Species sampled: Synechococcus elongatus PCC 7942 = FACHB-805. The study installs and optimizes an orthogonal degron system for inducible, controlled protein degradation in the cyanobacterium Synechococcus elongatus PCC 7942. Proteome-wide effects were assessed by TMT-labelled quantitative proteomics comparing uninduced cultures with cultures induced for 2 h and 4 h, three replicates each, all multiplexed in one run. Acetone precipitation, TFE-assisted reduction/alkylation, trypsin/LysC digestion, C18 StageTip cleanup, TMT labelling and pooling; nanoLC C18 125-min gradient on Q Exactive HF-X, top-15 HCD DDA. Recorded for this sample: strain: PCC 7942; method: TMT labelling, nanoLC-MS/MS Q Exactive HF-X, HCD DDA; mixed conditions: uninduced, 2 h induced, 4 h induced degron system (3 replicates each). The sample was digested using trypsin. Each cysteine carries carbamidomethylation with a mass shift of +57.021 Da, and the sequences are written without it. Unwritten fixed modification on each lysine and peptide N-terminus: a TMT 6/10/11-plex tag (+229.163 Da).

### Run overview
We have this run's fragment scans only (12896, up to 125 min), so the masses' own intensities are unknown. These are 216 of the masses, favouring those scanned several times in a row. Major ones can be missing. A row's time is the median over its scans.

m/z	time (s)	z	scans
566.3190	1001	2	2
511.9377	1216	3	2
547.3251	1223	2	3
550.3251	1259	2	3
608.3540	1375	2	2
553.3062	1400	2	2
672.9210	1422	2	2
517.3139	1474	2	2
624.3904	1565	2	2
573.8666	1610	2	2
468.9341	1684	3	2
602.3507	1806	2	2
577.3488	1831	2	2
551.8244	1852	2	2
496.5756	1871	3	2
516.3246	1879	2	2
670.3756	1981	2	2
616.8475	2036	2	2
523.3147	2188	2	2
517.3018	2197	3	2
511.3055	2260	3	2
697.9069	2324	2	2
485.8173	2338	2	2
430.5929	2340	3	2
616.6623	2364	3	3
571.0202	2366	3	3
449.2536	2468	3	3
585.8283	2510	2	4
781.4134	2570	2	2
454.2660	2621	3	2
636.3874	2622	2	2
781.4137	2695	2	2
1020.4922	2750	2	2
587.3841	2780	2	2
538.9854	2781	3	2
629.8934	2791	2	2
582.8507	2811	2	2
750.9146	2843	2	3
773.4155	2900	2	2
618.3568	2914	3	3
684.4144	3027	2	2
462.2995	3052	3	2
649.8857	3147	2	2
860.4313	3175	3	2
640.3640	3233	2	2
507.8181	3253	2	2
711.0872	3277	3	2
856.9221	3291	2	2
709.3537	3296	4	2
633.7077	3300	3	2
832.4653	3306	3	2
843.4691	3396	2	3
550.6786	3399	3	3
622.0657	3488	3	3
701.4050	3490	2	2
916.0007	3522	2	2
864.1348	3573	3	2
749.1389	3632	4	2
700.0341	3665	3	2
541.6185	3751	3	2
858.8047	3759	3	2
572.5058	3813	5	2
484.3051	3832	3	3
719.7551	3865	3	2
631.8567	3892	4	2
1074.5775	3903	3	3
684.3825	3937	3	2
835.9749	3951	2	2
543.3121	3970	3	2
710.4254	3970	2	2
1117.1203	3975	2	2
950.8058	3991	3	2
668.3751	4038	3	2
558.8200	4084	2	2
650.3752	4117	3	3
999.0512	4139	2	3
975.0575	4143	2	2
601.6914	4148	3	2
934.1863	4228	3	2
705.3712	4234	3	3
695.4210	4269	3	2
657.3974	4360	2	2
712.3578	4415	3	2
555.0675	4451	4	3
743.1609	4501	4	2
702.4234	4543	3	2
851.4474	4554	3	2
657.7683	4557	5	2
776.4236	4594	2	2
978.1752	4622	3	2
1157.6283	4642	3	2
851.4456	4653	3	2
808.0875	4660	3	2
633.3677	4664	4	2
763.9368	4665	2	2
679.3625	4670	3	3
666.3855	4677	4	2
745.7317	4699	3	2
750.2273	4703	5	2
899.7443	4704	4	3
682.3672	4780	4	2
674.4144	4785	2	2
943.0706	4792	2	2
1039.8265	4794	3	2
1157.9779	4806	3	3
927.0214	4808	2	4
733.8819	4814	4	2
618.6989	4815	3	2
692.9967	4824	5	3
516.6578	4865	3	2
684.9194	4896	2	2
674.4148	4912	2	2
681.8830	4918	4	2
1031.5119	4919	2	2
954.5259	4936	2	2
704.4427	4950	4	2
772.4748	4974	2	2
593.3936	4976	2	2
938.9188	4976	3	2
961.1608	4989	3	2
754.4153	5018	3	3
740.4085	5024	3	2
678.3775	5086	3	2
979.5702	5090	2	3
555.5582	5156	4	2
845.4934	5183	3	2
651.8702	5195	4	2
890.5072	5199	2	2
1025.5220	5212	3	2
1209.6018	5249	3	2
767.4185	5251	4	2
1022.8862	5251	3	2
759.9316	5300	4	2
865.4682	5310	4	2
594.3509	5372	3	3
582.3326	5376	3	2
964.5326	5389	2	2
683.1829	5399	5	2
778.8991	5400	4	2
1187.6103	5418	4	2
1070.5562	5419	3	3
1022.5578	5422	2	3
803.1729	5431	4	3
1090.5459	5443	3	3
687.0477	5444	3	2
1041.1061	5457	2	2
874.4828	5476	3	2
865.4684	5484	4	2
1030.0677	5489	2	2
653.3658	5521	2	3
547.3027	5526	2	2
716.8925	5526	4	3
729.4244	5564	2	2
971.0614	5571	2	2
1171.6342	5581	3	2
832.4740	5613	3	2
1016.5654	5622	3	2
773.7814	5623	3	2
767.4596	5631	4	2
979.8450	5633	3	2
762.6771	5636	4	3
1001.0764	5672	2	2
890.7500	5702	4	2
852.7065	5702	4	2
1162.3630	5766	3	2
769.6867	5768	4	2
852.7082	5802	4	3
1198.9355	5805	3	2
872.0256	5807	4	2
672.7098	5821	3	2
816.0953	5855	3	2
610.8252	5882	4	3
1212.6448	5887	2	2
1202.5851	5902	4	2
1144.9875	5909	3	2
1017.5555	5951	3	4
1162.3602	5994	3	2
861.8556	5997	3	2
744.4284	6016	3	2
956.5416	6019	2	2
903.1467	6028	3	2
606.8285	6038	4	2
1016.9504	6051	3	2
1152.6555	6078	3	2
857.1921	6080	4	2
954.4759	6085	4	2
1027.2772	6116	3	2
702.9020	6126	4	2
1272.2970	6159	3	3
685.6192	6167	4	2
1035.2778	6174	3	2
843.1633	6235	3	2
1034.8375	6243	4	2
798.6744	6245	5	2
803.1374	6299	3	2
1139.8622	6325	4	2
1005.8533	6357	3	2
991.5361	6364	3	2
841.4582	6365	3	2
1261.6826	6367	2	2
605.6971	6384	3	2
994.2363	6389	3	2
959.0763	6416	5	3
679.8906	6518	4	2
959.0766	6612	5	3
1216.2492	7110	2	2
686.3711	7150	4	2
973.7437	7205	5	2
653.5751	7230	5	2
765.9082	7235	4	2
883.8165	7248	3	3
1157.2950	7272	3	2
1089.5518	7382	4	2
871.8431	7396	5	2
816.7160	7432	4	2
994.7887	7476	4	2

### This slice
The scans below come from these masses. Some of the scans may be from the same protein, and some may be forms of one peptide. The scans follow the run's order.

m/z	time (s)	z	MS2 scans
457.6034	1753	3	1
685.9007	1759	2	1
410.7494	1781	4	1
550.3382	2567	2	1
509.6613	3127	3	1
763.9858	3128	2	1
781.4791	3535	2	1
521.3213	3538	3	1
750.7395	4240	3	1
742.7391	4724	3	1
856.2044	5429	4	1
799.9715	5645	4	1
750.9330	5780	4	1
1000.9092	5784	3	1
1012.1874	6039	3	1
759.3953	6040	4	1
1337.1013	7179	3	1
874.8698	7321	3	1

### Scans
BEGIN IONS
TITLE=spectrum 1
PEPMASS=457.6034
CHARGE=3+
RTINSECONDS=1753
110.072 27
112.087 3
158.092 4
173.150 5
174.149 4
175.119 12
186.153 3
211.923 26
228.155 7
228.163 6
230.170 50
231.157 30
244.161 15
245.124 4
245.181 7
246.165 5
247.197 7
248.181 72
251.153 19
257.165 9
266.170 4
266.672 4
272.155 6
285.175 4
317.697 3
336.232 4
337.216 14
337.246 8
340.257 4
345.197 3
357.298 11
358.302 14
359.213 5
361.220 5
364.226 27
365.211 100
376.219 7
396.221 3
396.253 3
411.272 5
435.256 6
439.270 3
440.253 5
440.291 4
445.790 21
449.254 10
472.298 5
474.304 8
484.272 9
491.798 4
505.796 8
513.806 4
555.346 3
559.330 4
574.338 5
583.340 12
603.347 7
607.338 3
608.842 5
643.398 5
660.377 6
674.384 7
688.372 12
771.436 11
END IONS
Interpreted peaks:
mz,ion
175.12,y1 +R
361.22,y3 +VS
474.30,y4 +L
603.35,y5 +E
674.38,y6 +A
771.44,y7 +P
513.81,y9 2+ +RV
345.20,b1 +D
251.15,b2 2+ +R
449.25,b6 2+
505.80,b7 2+ +L
158.09,y1-NH3
245.12,y2-NH3
484.27,b2-NH3
583.34,b3-NH3
376.22,b5-NH3 2+
440.25,b6-H2O 2+
112.09,imm R-NH3
230.17,intact tag
Suggested sequence: DRVPAELVSR [very strong, 99%]
From: Cytochrome b6-f complex subunit PetP (Synpcc7942_2086, Q31LF3)

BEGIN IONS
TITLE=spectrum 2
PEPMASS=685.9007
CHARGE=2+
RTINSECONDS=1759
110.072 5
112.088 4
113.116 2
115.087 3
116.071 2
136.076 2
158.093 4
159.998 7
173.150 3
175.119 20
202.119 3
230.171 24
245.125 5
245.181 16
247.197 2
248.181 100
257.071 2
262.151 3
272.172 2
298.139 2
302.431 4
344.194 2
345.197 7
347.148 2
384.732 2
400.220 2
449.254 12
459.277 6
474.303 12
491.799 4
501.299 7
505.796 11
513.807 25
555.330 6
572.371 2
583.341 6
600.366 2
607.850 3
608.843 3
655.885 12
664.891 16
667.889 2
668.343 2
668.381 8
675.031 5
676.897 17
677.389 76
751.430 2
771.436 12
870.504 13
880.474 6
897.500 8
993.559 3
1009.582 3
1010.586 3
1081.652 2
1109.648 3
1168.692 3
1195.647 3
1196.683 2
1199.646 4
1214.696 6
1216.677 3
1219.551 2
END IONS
Same neutral mass as scan 1, in a different charge state and at about the same time. Shared peaks include scan 1's b1, b6 2+, b7 2+, y1, y4, y7 and y9 2+.
Interpreted peaks:
mz,ion
175.12,y1 +R
262.15,y2 +S
474.30,y4 +LV
771.44,y7 +PAE
870.50,y8 +V
513.81,y9 2+ +R
345.20,b1 +D
501.30,b2 +R
600.37,b3 +V
384.73,b5 2+ +PA
897.50,b6 +E
449.25,b6 2+
1010.59,b7 +L
505.80,b7 2+
1109.65,b8 +V
555.33,b8 2+
1196.68,b9 +S
158.09,y1-NH3
245.13,y2-NH3
344.19,y3-NH3
1009.58,y9-NH3
583.34,b3-NH3
751.43,b5-NH3
880.47,b6-NH3
993.56,b7-NH3
572.37,a3
1081.65,a8
1168.69,a9
676.90,p-H2O 2+
677.39,p-NH3 2+
298.14,int. PAE
112.09,imm R-NH3
230.17,intact tag
Suggested sequence: DRVPAELVSR [very strong, 99%]
From: Cytochrome b6-f complex subunit PetP (Synpcc7942_2086, Q31LF3)

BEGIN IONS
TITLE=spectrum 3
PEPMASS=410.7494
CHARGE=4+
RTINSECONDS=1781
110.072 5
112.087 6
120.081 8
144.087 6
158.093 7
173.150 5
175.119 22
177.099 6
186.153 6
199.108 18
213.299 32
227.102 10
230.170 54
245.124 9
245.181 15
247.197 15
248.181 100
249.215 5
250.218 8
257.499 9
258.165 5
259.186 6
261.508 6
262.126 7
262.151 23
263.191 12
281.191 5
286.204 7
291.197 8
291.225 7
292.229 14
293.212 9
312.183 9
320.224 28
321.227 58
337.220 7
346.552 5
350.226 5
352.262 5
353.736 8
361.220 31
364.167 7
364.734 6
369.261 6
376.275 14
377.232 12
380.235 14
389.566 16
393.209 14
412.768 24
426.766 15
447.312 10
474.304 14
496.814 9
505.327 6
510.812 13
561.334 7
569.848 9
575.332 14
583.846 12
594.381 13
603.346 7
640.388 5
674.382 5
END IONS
Against scan 1, the neutral mass is about 269.18 Da heavier. The peaks in common include scan 1's y1, y3, y4, y5 and y6. Shifted by that mass, divided by the ion's charge: scan 1's b6 2+ to 583.85 (b8 2+ here), b7 2+ to 640.39 (b9 2+ here).
Interpreted peaks:
mz,ion
175.12,y1 +R
262.15,y2 +S
361.22,y3 +V
474.30,y4 +L
603.35,y5 +E
674.38,y6 +A
257.50,b4 3+
346.55,b7 3+ +VPA
583.85,b8 2+ +E
389.57,b8 3+
640.39,b9 2+ +L
158.09,y1-NH3
245.12,y2-NH3
377.23,b4-NH3 2+
426.77,b5-NH3 2+
510.81,b7-NH3 2+
575.33,b8-NH3 2+
112.09,imm R-NH3
230.17,intact tag
Suggested sequence: IRDRVPAELVSR [very strong, 99%]
From: Cytochrome b6-f complex subunit PetP (Synpcc7942_2086, Q31LF3)

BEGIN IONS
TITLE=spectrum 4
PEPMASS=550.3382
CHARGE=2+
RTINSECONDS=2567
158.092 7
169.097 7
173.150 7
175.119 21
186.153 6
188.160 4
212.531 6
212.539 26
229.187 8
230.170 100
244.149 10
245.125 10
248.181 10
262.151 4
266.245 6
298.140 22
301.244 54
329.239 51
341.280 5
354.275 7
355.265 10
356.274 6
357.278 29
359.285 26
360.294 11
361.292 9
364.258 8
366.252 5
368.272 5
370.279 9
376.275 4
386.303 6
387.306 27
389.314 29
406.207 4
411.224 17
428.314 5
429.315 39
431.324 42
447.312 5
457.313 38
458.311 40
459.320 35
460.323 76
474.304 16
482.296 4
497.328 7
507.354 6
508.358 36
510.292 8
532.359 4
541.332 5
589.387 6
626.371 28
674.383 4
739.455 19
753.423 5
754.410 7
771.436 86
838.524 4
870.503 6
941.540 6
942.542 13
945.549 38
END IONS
Relative to scan 2, the neutral mass is about 271.12 Da lighter. The peaks in common include that scan's y1, y2, y4 and y7. Moved by the same mass: scan 2's b3 to 329.24 (b1 here), b6 to 626.37 (b4 here), b7 to 739.46 (b5 here), b8 to 838.52 (b6 here).
Interpreted peaks:
mz,ion
175.12,y1 +R
262.15,y2 +S
474.30,y4 +LV
674.38,y6 +AE
771.44,y7 +P
329.24,b1 +V
497.33,b3 +PA
626.37,b4 +E
739.46,b5 +L
838.52,b6 +V
158.09,y1-NH3
245.13,y2-NH3
753.42,y7-H2O
754.41,y7-NH3
301.24,a1
541.33,p-H2O 2+
298.14,int. PAE
411.22,int. PAEL
510.29,int. PAELV
230.17,intact tag
Suggested sequence: VPAELVSR [very strong, 99%]
From: Cytochrome b6-f complex subunit PetP (Synpcc7942_2086, Q31LF3)

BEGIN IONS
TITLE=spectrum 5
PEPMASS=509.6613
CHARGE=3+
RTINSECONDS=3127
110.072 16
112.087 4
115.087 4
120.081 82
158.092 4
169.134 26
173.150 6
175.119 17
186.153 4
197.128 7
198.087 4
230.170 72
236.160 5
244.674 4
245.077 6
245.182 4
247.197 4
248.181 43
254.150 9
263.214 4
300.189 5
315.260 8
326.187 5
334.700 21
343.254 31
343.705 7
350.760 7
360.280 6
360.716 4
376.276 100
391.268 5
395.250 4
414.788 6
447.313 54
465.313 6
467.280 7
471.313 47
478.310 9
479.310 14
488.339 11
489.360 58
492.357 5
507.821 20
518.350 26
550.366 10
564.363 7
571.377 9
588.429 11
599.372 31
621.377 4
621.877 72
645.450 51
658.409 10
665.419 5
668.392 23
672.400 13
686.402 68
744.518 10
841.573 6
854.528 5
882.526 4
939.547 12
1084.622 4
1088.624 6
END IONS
Interpreted peaks:
mz,ion
376.28,y1 +K
489.36,y2 +I
245.18,y2 2+
588.43,y3 +V
645.45,y4 +G
744.52,y5 +V
841.57,y6 +P
343.25,b1 +L
471.31,b2 +Q
599.37,b3 +Q
686.40,b4 +S
882.53,b6 +PV
939.55,b7 +G
668.39,b4-H2O
315.26,a1
571.38,a3
658.41,a4
854.53,a6
169.13,int. PV-CO
197.13,int. PV
254.15,int. PVG
230.17,intact tag
Suggested sequence: LQQSPVGVIK [very strong, 99%]
From: Cytochrome b6-f complex subunit PetP (Synpcc7942_2086, Q31LF3)

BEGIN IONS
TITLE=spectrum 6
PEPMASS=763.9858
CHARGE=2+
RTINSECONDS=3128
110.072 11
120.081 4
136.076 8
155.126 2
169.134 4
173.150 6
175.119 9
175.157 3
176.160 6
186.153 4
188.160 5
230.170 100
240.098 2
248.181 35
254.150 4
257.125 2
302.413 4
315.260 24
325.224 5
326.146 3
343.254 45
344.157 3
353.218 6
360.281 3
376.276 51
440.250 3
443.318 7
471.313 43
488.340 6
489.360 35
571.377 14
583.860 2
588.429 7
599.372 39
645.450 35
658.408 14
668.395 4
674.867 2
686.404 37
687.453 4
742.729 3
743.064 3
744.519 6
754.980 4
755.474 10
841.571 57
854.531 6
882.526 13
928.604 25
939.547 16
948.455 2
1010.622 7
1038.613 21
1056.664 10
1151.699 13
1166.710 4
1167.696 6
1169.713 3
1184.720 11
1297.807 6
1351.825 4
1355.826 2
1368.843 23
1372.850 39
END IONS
Same neutral mass as scan 5, in a different charge state and at about the same time. The peaks in common include scan 5's b6, b7, y1, y2, y3, y4, y5 and y6.
Interpreted peaks:
mz,ion
376.28,y1 +K
489.36,y2 +I
588.43,y3 +V
645.45,y4 +G
744.52,y5 +V
841.57,y6 +P
928.60,y7 +S
1056.66,y8 +Q
1184.72,y9 +Q
343.25,b1 +L
471.31,b2 +Q
599.37,b3 +Q
686.40,b4 +S
882.53,b6 +PV
939.55,b7 +G
1038.61,b8 +V
1151.70,b9 +I
1166.71,y9-H2O
1167.70,y9-NH3
583.86,y9-H2O 2+
668.40,b4-H2O
315.26,a1
443.32,a2
571.38,a3
658.41,a4
854.53,a6
1010.62,a8
754.98,p-H2O 2+
755.47,p-NH3 2+
254.15,int. PVG
257.13,int. QQ
326.15,int. QQS-H2O
344.16,int. QQS
353.22,int. PVGV
230.17,intact tag
Suggested sequence: LQQSPVGVIK [very strong, 99%]
From: Cytochrome b6-f complex subunit PetP (Synpcc7942_2086, Q31LF3)

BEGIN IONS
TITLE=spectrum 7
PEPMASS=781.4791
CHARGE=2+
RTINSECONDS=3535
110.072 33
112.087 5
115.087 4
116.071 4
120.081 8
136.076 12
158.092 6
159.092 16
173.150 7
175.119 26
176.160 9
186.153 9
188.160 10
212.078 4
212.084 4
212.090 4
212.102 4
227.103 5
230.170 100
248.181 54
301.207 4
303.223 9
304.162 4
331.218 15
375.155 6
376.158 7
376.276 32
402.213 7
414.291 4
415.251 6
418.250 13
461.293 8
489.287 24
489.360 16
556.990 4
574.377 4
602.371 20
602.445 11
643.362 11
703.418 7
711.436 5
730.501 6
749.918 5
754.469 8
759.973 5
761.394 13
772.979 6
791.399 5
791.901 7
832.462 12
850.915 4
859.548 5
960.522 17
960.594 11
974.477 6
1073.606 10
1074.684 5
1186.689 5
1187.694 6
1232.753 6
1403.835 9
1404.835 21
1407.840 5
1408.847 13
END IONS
Interpreted peaks:
mz,ion
376.28,y1 +K
489.36,y2 +L
602.45,y3 +L
730.50,y4 +Q
859.55,y5 +E
960.59,y6 +T
331.22,b1 +T
418.25,b2 +S
489.29,b3 +A
602.37,b4 +I
703.42,b5 +T
832.46,b6 +E
960.52,b7 +Q
1073.61,b8 +L
1186.69,b9 +L
303.22,a1
461.29,a3
574.38,a4
230.17,intact tag
1187.69,b9 iso1
Suggested sequence: TSAITEQLLK [very strong, 99%]
From: Cyanate hydratase (cynS, Q59948)

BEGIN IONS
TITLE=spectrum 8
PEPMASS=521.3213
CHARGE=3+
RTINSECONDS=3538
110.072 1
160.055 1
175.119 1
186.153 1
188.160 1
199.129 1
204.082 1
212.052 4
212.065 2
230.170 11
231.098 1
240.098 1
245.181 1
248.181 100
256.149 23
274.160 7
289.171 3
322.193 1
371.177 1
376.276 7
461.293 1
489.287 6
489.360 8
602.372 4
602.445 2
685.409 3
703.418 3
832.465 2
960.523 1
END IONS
Same neutral mass as scan 7, in a different charge state and at about the same time. The peaks in common include that scan's b3, b4, b5, b6, b7, y1, y2 and y3.
Interpreted peaks:
mz,ion
376.28,y1 +K
489.36,y2 +L
245.18,y2 2+
602.45,y3 +L
489.29,b3 +TSA
602.37,b4 +I
703.42,b5 +T
832.47,b6 +E
960.52,b7 +Q
685.41,b5-H2O
461.29,a3
230.17,intact tag
Suggested sequence: TSAITEQLLK [very strong, 99%]
From: Cyanate hydratase (cynS, Q59948)

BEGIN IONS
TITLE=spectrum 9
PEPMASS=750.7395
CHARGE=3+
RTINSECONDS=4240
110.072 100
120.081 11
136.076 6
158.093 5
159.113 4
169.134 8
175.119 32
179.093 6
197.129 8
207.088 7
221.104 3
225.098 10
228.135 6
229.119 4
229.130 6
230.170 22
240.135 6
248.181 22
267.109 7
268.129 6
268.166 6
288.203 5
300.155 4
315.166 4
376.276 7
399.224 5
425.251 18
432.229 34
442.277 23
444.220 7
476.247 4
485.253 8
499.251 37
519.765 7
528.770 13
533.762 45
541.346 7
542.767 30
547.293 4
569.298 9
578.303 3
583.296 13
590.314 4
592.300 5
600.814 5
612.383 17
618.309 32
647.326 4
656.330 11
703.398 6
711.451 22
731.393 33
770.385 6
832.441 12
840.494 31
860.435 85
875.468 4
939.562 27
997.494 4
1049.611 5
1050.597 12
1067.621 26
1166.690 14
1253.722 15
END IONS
Interpreted peaks:
mz,ion
175.12,y1 +R
442.28,y4 +PVA
541.35,y5 +V
612.38,y6 +A
711.45,y7 +V
840.49,y8 +E
939.56,y9 +V
1067.62,y10 +Q
1166.69,y11 +V
1253.72,y12 +S
432.23,b2 +SD
618.31,b3 +W
731.39,b4 +L
860.44,b5 +E
997.49,b6 +H
499.25,b6 2+
542.77,b7 2+ +S
592.30,b8 2+ +V
656.33,b9 2+ +Q
770.39,b11 2+ +VE
158.09,y1-NH3
229.13,y2-NH3
425.25,y4-NH3
1049.61,y10-H2O
1050.60,y10-NH3
533.76,b7-H2O 2+
583.30,b8-H2O 2+
647.33,b9-H2O 2+
590.31,a3
703.40,a4
832.44,a5
169.13,int. VP-CO
197.13,int. VP
207.09,int. HS-H2O
225.10,int. HS
228.14,int. VQ
229.12,int. VE
267.11,int. EH
268.17,int. AVP
300.16,int. EVA
315.17,int. SVQ
399.22,int. VEVA
110.07,imm H
230.17,intact tag
Suggested sequence: SDWLEHSVQVEVAVPVAR [very strong, 99%]
From: Coenzyme Q-binding protein COQ10 START domain-containing protein (Synpcc7942_1511, Q31N28)

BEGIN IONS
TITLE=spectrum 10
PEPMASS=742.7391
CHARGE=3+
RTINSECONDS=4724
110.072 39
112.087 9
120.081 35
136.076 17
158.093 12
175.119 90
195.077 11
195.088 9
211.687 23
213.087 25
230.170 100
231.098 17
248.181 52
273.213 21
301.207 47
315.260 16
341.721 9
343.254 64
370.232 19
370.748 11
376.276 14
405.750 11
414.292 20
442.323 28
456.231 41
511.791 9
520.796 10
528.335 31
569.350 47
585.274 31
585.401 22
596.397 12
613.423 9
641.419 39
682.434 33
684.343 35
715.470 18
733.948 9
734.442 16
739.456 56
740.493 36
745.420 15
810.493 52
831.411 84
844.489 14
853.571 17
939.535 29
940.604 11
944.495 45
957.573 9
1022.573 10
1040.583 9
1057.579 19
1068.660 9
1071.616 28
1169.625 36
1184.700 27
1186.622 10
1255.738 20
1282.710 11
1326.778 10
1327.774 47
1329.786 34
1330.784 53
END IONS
Interpreted peaks:
mz,ion
175.12,y1 +R
456.23,y4 +GHS
585.27,y5 +E
684.34,y6 +V
831.41,y7 +F
944.50,y8 +I
1057.58,y9 +L
1186.62,y10 +E
343.25,b1 +L
569.35,b3 +PE
682.43,b4 +L
739.46,b5 +G
810.49,b6 +A
939.54,b7 +E
1040.58,b8 +T
1169.63,b9 +E
1282.71,b10 +L
158.09,y1-NH3
1022.57,b8-H2O
315.26,a1
195.09,int. GH
213.09,int. ET-H2O
231.10,int. ET
110.07,imm H
112.09,imm R-NH3
120.08,imm F
230.17,intact tag
Suggested sequence: LPELGAETELIFVEGHSR [very strong, 99%]
From: Probable glycosyltransferase (SEE0026, Q8KPR8)
Probable second peptide in the scan: ALNLVLSQIER (2+), giving b2 414.29, b3 528.34, b4 641.42, y6 745.42, y7 844.49, b6 853.57, b7 940.60, y8 957.57, b8 1068.66, y9 1071.62, y10 1184.70

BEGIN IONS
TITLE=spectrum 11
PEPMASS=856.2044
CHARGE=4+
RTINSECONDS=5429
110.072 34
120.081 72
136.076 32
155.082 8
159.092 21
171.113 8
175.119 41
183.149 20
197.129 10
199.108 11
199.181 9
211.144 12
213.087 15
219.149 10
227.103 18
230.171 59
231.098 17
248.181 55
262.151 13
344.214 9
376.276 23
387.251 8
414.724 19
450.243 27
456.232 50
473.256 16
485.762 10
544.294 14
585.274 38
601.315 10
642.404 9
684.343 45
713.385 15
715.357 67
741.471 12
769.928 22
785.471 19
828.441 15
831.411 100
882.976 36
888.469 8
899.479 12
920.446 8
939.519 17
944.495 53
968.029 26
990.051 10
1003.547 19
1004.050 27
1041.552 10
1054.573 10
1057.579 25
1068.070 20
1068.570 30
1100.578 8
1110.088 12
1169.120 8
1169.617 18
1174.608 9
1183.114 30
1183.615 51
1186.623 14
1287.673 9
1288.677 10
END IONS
Against scan 10, the neutral mass is about 1195.59 Da heavier. The peaks in common include scan 10's y1, y4, y5, y6, y7, y8, y9 and y10.
Interpreted peaks:
mz,ion
175.12,y1 +R
262.15,y2 +S
456.23,y4 +GH
585.27,y5 +E
684.34,y6 +V
831.41,y7 +F
944.50,y8 +I
1057.58,y9 +L
1186.62,y10 +E
1287.67,y11 +T
344.21,b1 +N
473.26,b2 +E
544.29,b3 +A
601.32,b4 +G
715.36,b5 +N
828.44,b6 +I
899.48,b7 +A
1041.55,b9 +AA
713.39,b12 2+ +VER
769.93,b13 2+ +L
882.98,b15 2+ +PE
939.52,b16 2+ +L
968.03,b17 2+ +G
1003.55,b18 2+ +A
1068.07,b19 2+ +E
1183.11,b21 2+ +TE
1288.68,y24-H2O 2+
1110.09,b20-NH3 2+
1174.61,b21-NH3 2+
171.11,int. AV
183.15,int. LP-CO
199.11,int. PE-CO
211.14,int. LP
213.09,int. ET-H2O
227.10,int. PE
231.10,int. ET
110.07,imm H
120.08,imm F
230.17,intact tag
1004.05,b18 2+ iso1
1068.57,b19 2+ iso1
1183.62,b21 2+ iso1
Suggested sequence: NEAGNIAAAVERLPELGAETELIFVEGHSR [very strong, 99%]
From: Probable glycosyltransferase (SEE0026, Q8KPR8)

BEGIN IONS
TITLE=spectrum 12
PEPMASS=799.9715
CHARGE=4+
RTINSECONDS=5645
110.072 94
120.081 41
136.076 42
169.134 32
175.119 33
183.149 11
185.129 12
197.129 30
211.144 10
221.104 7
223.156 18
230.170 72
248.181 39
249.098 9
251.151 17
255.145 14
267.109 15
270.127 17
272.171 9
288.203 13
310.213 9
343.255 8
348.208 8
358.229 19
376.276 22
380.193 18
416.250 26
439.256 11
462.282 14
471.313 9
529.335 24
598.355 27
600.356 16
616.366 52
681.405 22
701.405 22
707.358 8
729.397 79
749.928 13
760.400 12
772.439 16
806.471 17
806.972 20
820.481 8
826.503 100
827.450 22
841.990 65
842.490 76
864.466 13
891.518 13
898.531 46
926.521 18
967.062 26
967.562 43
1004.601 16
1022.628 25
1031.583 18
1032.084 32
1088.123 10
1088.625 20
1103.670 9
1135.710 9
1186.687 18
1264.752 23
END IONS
Interpreted peaks:
mz,ion
175.12,y1 +R
272.17,y2 +P
681.41,y6
749.93,y13 2+
806.47,y14 2+ +L
841.99,y15 2+ +A
898.53,y16 2+ +L
967.06,y17 2+ +H
1031.58,y18 2+ +E
1088.12,y19 2+ +I
416.25,b1 +W
529.34,b2 +I
616.37,b3 +S
826.50,b5 +PL
1022.63,b7 +PV
1135.71,b8 +I
1264.75,b9 +E
701.41,b10 2+ +H
1088.63,b17 2+
255.15,y2-NH3
820.48,y7-NH3
891.52,y8-NH3
1103.67,y10-NH3
598.36,b3-H2O
169.13,int. PV-CO
183.15,int. PL-CO
185.13,int. LA
197.13,int. PV
211.14,int. PL
223.16,int. HL-CO
249.10,int. EH-H2O
251.15,int. HL
267.11,int. EH
310.21,int. LPV
380.19,int. IEH
439.26,int. PVIE
110.07,imm H
136.08,imm Y
230.17,intact tag
806.97,y14 2+ iso1
842.49,y15 2+ iso1
967.56,y17 2+ iso1
1032.08,y18 2+ iso1
Suggested sequence: WISPLPVIEHLALTNYVIARPLAQPR [very strong, 99%]
From: Probable glycosyltransferase (SEE0026, Q8KPR8)

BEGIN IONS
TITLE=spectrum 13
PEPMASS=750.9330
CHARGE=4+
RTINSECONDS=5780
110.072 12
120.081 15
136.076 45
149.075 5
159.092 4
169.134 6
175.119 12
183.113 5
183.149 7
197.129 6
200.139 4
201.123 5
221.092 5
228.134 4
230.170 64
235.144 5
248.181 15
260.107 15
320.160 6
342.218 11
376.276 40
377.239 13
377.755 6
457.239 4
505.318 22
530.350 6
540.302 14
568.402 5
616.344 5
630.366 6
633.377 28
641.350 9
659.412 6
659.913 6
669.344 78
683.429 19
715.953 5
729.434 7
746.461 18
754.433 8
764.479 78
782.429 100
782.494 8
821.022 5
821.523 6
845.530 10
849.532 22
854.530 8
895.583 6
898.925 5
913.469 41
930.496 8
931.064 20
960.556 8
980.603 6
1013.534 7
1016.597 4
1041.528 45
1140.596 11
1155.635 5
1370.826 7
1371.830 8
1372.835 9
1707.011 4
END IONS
Interpreted peaks:
mz,ion
376.28,y1 +K
505.32,y2 +E
633.38,y3 +Q
746.46,y4 +I
845.53,y5 +V
960.56,y6 +D
659.41,y7 2+ +K
715.95,y8 2+ +L
764.48,y9 2+ +P
821.02,y10 2+ +L
849.53,y11 2+ +G
931.06,y12 2+ +Y
980.60,y13 2+ +V
377.24,b1 +F
540.30,b2 +Y
669.34,b3 +E
782.43,b4 +I
913.47,b5 +M
1041.53,b6 +Q
1140.60,b7 +V
616.34,y3-NH3
729.43,y4-NH3
641.35,a3
754.43,a4
1013.53,a6
200.14,int. QV-CO
221.09,int. YG
228.13,int. QV
260.11,int. MQ
320.16,int. VYG
568.40,int. PLK
683.43,int. PLKD
782.49,int. PLKDV
895.58,int. PLKDVI
120.08,imm F
136.08,imm Y
230.17,intact tag
659.91,y7 2+ iso1
821.52,y10 2+ iso1
Suggested sequence: FYEIMQVYGLPLKDVIQEK [very strong, 99%]
From: Cyanate hydratase (cynS, Q59948)

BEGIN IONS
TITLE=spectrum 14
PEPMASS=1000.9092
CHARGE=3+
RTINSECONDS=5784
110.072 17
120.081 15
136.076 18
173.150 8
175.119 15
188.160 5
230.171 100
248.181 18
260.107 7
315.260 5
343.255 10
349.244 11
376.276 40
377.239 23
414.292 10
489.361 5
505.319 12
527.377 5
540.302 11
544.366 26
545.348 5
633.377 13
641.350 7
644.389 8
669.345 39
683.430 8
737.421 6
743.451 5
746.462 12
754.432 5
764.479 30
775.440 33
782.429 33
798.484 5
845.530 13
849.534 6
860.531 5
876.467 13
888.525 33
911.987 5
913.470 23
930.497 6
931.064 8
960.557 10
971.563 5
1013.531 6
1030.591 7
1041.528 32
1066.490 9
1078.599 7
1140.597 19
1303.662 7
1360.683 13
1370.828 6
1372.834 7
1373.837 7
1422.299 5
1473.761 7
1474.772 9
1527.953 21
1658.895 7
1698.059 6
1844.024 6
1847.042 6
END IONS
Same neutral mass as scan 13, at another charge and at about the same time. The peaks in common include scan 13's y2, y3, y4, y5, y6, y9 2+, y11 2+ and y12 2+.
Interpreted peaks:
mz,ion
376.28,y1 +K
505.32,y2 +E
633.38,y3 +Q
746.46,y4 +I
845.53,y5 +V
960.56,y6 +D
1527.95,y9 +PLK
764.48,y9 2+
1698.06,y11 +GL
849.53,y11 2+
931.06,y12 2+ +Y
377.24,b1 +F
540.30,b2 +Y
669.35,b3 +E
782.43,b4 +I
913.47,b5 +M
1041.53,b6 +Q
1140.60,b7 +V
1303.66,b8 +Y
1360.68,b9 +G
1473.76,b10 +L
1078.60,b14 2+
349.24,a1
641.35,a3
754.43,a4
1013.53,a6
260.11,int. MQ
683.43,int. PLKD
120.08,imm F
136.08,imm Y
230.17,intact tag
Suggested sequence: FYEIMQVYGLPLKDVIQEK [very strong, 99%]
From: Cyanate hydratase (cynS, Q59948)
Probable second peptide in the scan: LALSEIDEIVLVGGSTR (2+), giving y1 175.12, b2 414.29, b3 527.38, b5 743.45, b7 971.56, y10 1030.59, y14 1474.77, y16 1658.90

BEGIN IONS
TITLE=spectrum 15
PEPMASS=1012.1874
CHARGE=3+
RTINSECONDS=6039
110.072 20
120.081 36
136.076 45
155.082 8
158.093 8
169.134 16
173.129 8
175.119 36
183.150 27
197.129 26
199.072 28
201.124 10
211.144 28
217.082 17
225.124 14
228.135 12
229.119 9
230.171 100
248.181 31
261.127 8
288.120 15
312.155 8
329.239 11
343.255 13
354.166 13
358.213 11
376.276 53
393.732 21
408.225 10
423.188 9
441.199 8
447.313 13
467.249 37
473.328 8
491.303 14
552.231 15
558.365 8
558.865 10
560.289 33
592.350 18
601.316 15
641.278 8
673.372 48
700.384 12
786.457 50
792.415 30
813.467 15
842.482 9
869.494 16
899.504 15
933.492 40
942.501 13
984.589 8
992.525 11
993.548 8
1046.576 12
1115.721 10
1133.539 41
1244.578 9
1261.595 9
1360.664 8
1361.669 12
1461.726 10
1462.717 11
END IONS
Interpreted peaks:
mz,ion
175.12,y1 +R
792.42,y6
1133.54,y9 +PED
1261.60,y10 +Q
1360.66,y11 +V
1461.73,y12 +T
560.29,b4
673.37,b5 +I
786.46,b6 +L
933.49,b7 +M[Oxidation]
1046.58,b8 +I
158.09,y1-NH3
1244.58,y10-NH3
869.49,b7-CH4SO
110.07,imm H
120.08,imm F
136.08,imm Y
230.17,intact tag
1361.67,y11 iso1
Suggested sequence: ASGDILM[Oxidation]ILDADLTVQPEDLGHFYR [strong, 90%]
From: Probable glycosyltransferase (SEE0026, Q8KPR8)

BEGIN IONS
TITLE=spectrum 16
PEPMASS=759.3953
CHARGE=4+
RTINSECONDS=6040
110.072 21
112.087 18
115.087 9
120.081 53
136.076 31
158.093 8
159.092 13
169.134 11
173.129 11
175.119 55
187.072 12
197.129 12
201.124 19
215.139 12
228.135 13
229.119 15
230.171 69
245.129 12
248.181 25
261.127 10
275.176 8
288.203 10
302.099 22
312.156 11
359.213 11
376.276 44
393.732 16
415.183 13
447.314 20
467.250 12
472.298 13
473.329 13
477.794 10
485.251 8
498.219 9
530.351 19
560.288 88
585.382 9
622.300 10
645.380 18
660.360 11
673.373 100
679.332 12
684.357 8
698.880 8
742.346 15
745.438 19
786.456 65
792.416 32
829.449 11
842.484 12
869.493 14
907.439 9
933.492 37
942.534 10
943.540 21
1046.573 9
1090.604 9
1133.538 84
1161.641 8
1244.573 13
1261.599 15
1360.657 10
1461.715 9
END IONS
Same neutral mass as scan 15, in a different charge state and at about the same time. The peaks in common include that scan's b7, b8, y1, y6, y9, y10, y11 and y12.
Interpreted peaks:
mz,ion
175.12,y1 +R
485.25,y3 +FY
679.33,y5 +GH
792.42,y6 +L
907.44,y7 +D
1133.54,y9 +PE
1261.60,y10 +Q
1360.66,y11 +V
1461.72,y12 +T
560.29,b4
673.37,b5 +I
786.46,b6 +L
933.49,b7 +M[Oxidation]
1046.57,b8 +I
158.09,y1-NH3
1244.57,y10-NH3
869.49,b7-CH4SO
645.38,a5
173.13,int. TV-CO
187.07,int. DA
197.13,int. LT-H2O
201.12,int. TV
215.14,int. LT
228.14,int. VQ
229.12,int. DI
261.13,int. LM[Oxidation]
302.10,int. DAD
415.18,int. LDAD
110.07,imm H
112.09,imm R-NH3
120.08,imm F
136.08,imm Y
230.17,intact tag
Suggested sequence: ASGDILM[Oxidation]ILDADLTVQPEDLGHFYR [very strong, 99%]
From: Probable glycosyltransferase (SEE0026, Q8KPR8)

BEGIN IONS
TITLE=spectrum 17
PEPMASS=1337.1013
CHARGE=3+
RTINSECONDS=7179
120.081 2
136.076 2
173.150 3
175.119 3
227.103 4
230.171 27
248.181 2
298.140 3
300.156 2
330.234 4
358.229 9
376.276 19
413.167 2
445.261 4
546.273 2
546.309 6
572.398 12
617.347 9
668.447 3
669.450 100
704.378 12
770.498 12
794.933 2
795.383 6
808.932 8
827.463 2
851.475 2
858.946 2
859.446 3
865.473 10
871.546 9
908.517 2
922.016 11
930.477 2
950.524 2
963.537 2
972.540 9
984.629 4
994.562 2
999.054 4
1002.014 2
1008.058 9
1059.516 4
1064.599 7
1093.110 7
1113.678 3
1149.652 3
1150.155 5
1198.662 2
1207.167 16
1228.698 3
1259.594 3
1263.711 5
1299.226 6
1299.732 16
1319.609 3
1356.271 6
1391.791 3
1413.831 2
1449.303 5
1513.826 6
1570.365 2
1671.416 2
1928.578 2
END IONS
Interpreted peaks:
mz,ion
376.28,y1 +K
572.40,y3 +PV
669.45,y4 +P
770.50,y5 +T
871.55,y6 +T
984.63,y7 +L
1113.68,y8 +E
1228.70,y9 +D
1299.73,y10 +A
358.23,b1 +Q
445.26,b2 +S
546.31,b3 +T
617.35,b4 +A
704.38,b5 +S
930.48,b7 +PE
1059.52,b8 +E
1259.59,b10 +AE
808.93,b11 2+ +K
865.47,b12 2+ +L
922.02,b13 2+ +L
972.54,b14 2+ +T
1008.06,b15 2+ +A
1064.60,b16 2+ +L
1093.11,b17 2+ +G
1149.65,b18 2+ +L
1207.17,b19 2+ +D
1263.71,b20 2+ +L
1299.23,b21 2+ +A
963.54,b14-H2O 2+
999.05,b15-H2O 2+
1198.66,b19-NH3 2+
330.23,a1
227.10,int. PE
300.16,int. DLA
230.17,intact tag
1150.16,b18 2+ iso1
Suggested sequence: QSTASPEEAEKLLTALGLDLALADELTTPPVK [very strong, 99%]
From: Cyanate hydratase (cynS, Q59948)

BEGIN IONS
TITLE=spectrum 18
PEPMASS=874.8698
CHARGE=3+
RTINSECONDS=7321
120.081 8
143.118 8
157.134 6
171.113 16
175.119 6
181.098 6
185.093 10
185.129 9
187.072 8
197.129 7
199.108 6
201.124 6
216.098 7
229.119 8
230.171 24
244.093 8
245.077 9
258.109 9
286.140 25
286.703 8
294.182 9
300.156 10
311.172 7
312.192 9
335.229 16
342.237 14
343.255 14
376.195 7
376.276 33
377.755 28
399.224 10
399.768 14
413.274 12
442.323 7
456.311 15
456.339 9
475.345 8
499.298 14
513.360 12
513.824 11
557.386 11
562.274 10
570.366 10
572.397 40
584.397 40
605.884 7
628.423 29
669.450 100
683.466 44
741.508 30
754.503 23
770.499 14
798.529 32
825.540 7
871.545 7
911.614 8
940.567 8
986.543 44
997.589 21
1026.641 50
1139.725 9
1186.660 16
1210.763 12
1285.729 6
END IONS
Relative to scan 17, the neutral mass is about 1386.69 Da lighter. The peaks in common include that scan's y1, y3, y4, y5 and y6.
Interpreted peaks:
mz,ion
376.28,y1 +K
475.35,y2 +V
572.40,y3 +P
286.70,y3 2+
669.45,y4 +P
335.23,y4 2+
770.50,y5 +T
871.55,y6 +T
343.26,b1 +L
456.34,b2 +L
557.39,b3 +T
628.42,b4 +A
741.51,b5 +L
798.53,b6 +G
911.61,b7 +L
1026.64,b8 +D
1139.73,b9 +L
1210.76,b10 +A
143.12,int. LG-CO
157.13,int. AL-CO
171.11,int. LG
181.10,int. TP-H2O
185.13,int. AL
187.07,int. AD
197.13,int. PV
199.11,int. TP
201.12,int. LD-CO
229.12,int. LD
245.08,int. DE
286.14,int. GLD
294.18,int. PPV
300.16,int. DLA
399.22,int. LGLD
230.17,intact tag
Suggested sequence: LLTALGLDLALADELTTPPVK [very strong, 99%]
From: Cyanate hydratase (cynS, Q59948)
Probable second peptide in the scan: IVAAVAADGLASDVFGAAGLSQVTVPTLIWGGSR (4+), giving y1 175.12, y4 376.20, b2 442.32, b3 513.36, y5 562.27, b4 584.40, b5 683.47, b6 754.50, b7 825.54, b8 940.57, y9 986.54, b9 997.59, y11 1186.66, y12 1285.73

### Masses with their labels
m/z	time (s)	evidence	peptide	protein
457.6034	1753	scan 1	DRVPAELVSR	Cytochrome b6-f complex subunit PetP (Q31LF3)
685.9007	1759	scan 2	DRVPAELVSR	Cytochrome b6-f complex subunit PetP (Q31LF3)
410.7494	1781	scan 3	IRDRVPAELVSR	Cytochrome b6-f complex subunit PetP (Q31LF3)
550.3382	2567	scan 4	VPAELVSR	Cytochrome b6-f complex subunit PetP (Q31LF3)
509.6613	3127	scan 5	LQQSPVGVIK	Cytochrome b6-f complex subunit PetP (Q31LF3)
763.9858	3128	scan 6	LQQSPVGVIK	Cytochrome b6-f complex subunit PetP (Q31LF3)
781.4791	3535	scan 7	TSAITEQLLK	cynS
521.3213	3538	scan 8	TSAITEQLLK	cynS
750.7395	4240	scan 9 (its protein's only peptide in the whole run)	SDWLEHSVQVEVAVPVAR	Coenzyme Q-binding protein COQ10 START domain-containing protein (Q31N28) (rests on one peptide)
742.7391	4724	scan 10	LPELGAETELIFVEGHSR	Probable glycosyltransferase (Q8KPR8)
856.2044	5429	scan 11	NEAGNIAAAVERLPELGAETELIFVEGHSR	Probable glycosyltransferase (Q8KPR8)
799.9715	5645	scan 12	WISPLPVIEHLALTNYVIARPLAQPR	Probable glycosyltransferase (Q8KPR8)
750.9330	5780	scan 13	FYEIMQVYGLPLKDVIQEK	cynS
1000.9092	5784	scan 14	FYEIMQVYGLPLKDVIQEK	cynS
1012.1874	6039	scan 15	ASGDILM[Oxidation]ILDADLTVQPEDLGHFYR	Probable glycosyltransferase (Q8KPR8)
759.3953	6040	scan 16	ASGDILM[Oxidation]ILDADLTVQPEDLGHFYR	Probable glycosyltransferase (Q8KPR8)
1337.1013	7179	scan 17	QSTASPEEAEKLLTALGLDLALADELTTPPVK	cynS
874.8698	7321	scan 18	LLTALGLDLALADELTTPPVK	cynS

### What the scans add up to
- Scans 1, 2, 3, 4, 5 and 6: 4 peptides of Cytochrome b6-f complex subunit PetP (Synpcc7942_2086, Q31LF3). These scans cover residues 12-33 of its 66 residues.
- Scans 7, 8, 13, 14, 17 and 18: 4 peptides of Cyanate hydratase (cynS, Q59948). These scans cover residues 2-11, 41-72 and 88-106 of its 146 residues.
- Scans 10, 11, 12, 15 and 16: 4 peptides of Probable glycosyltransferase (SEE0026, Q8KPR8). These scans cover residues 209-234, 247-276 and 317-341 of its 476 residues.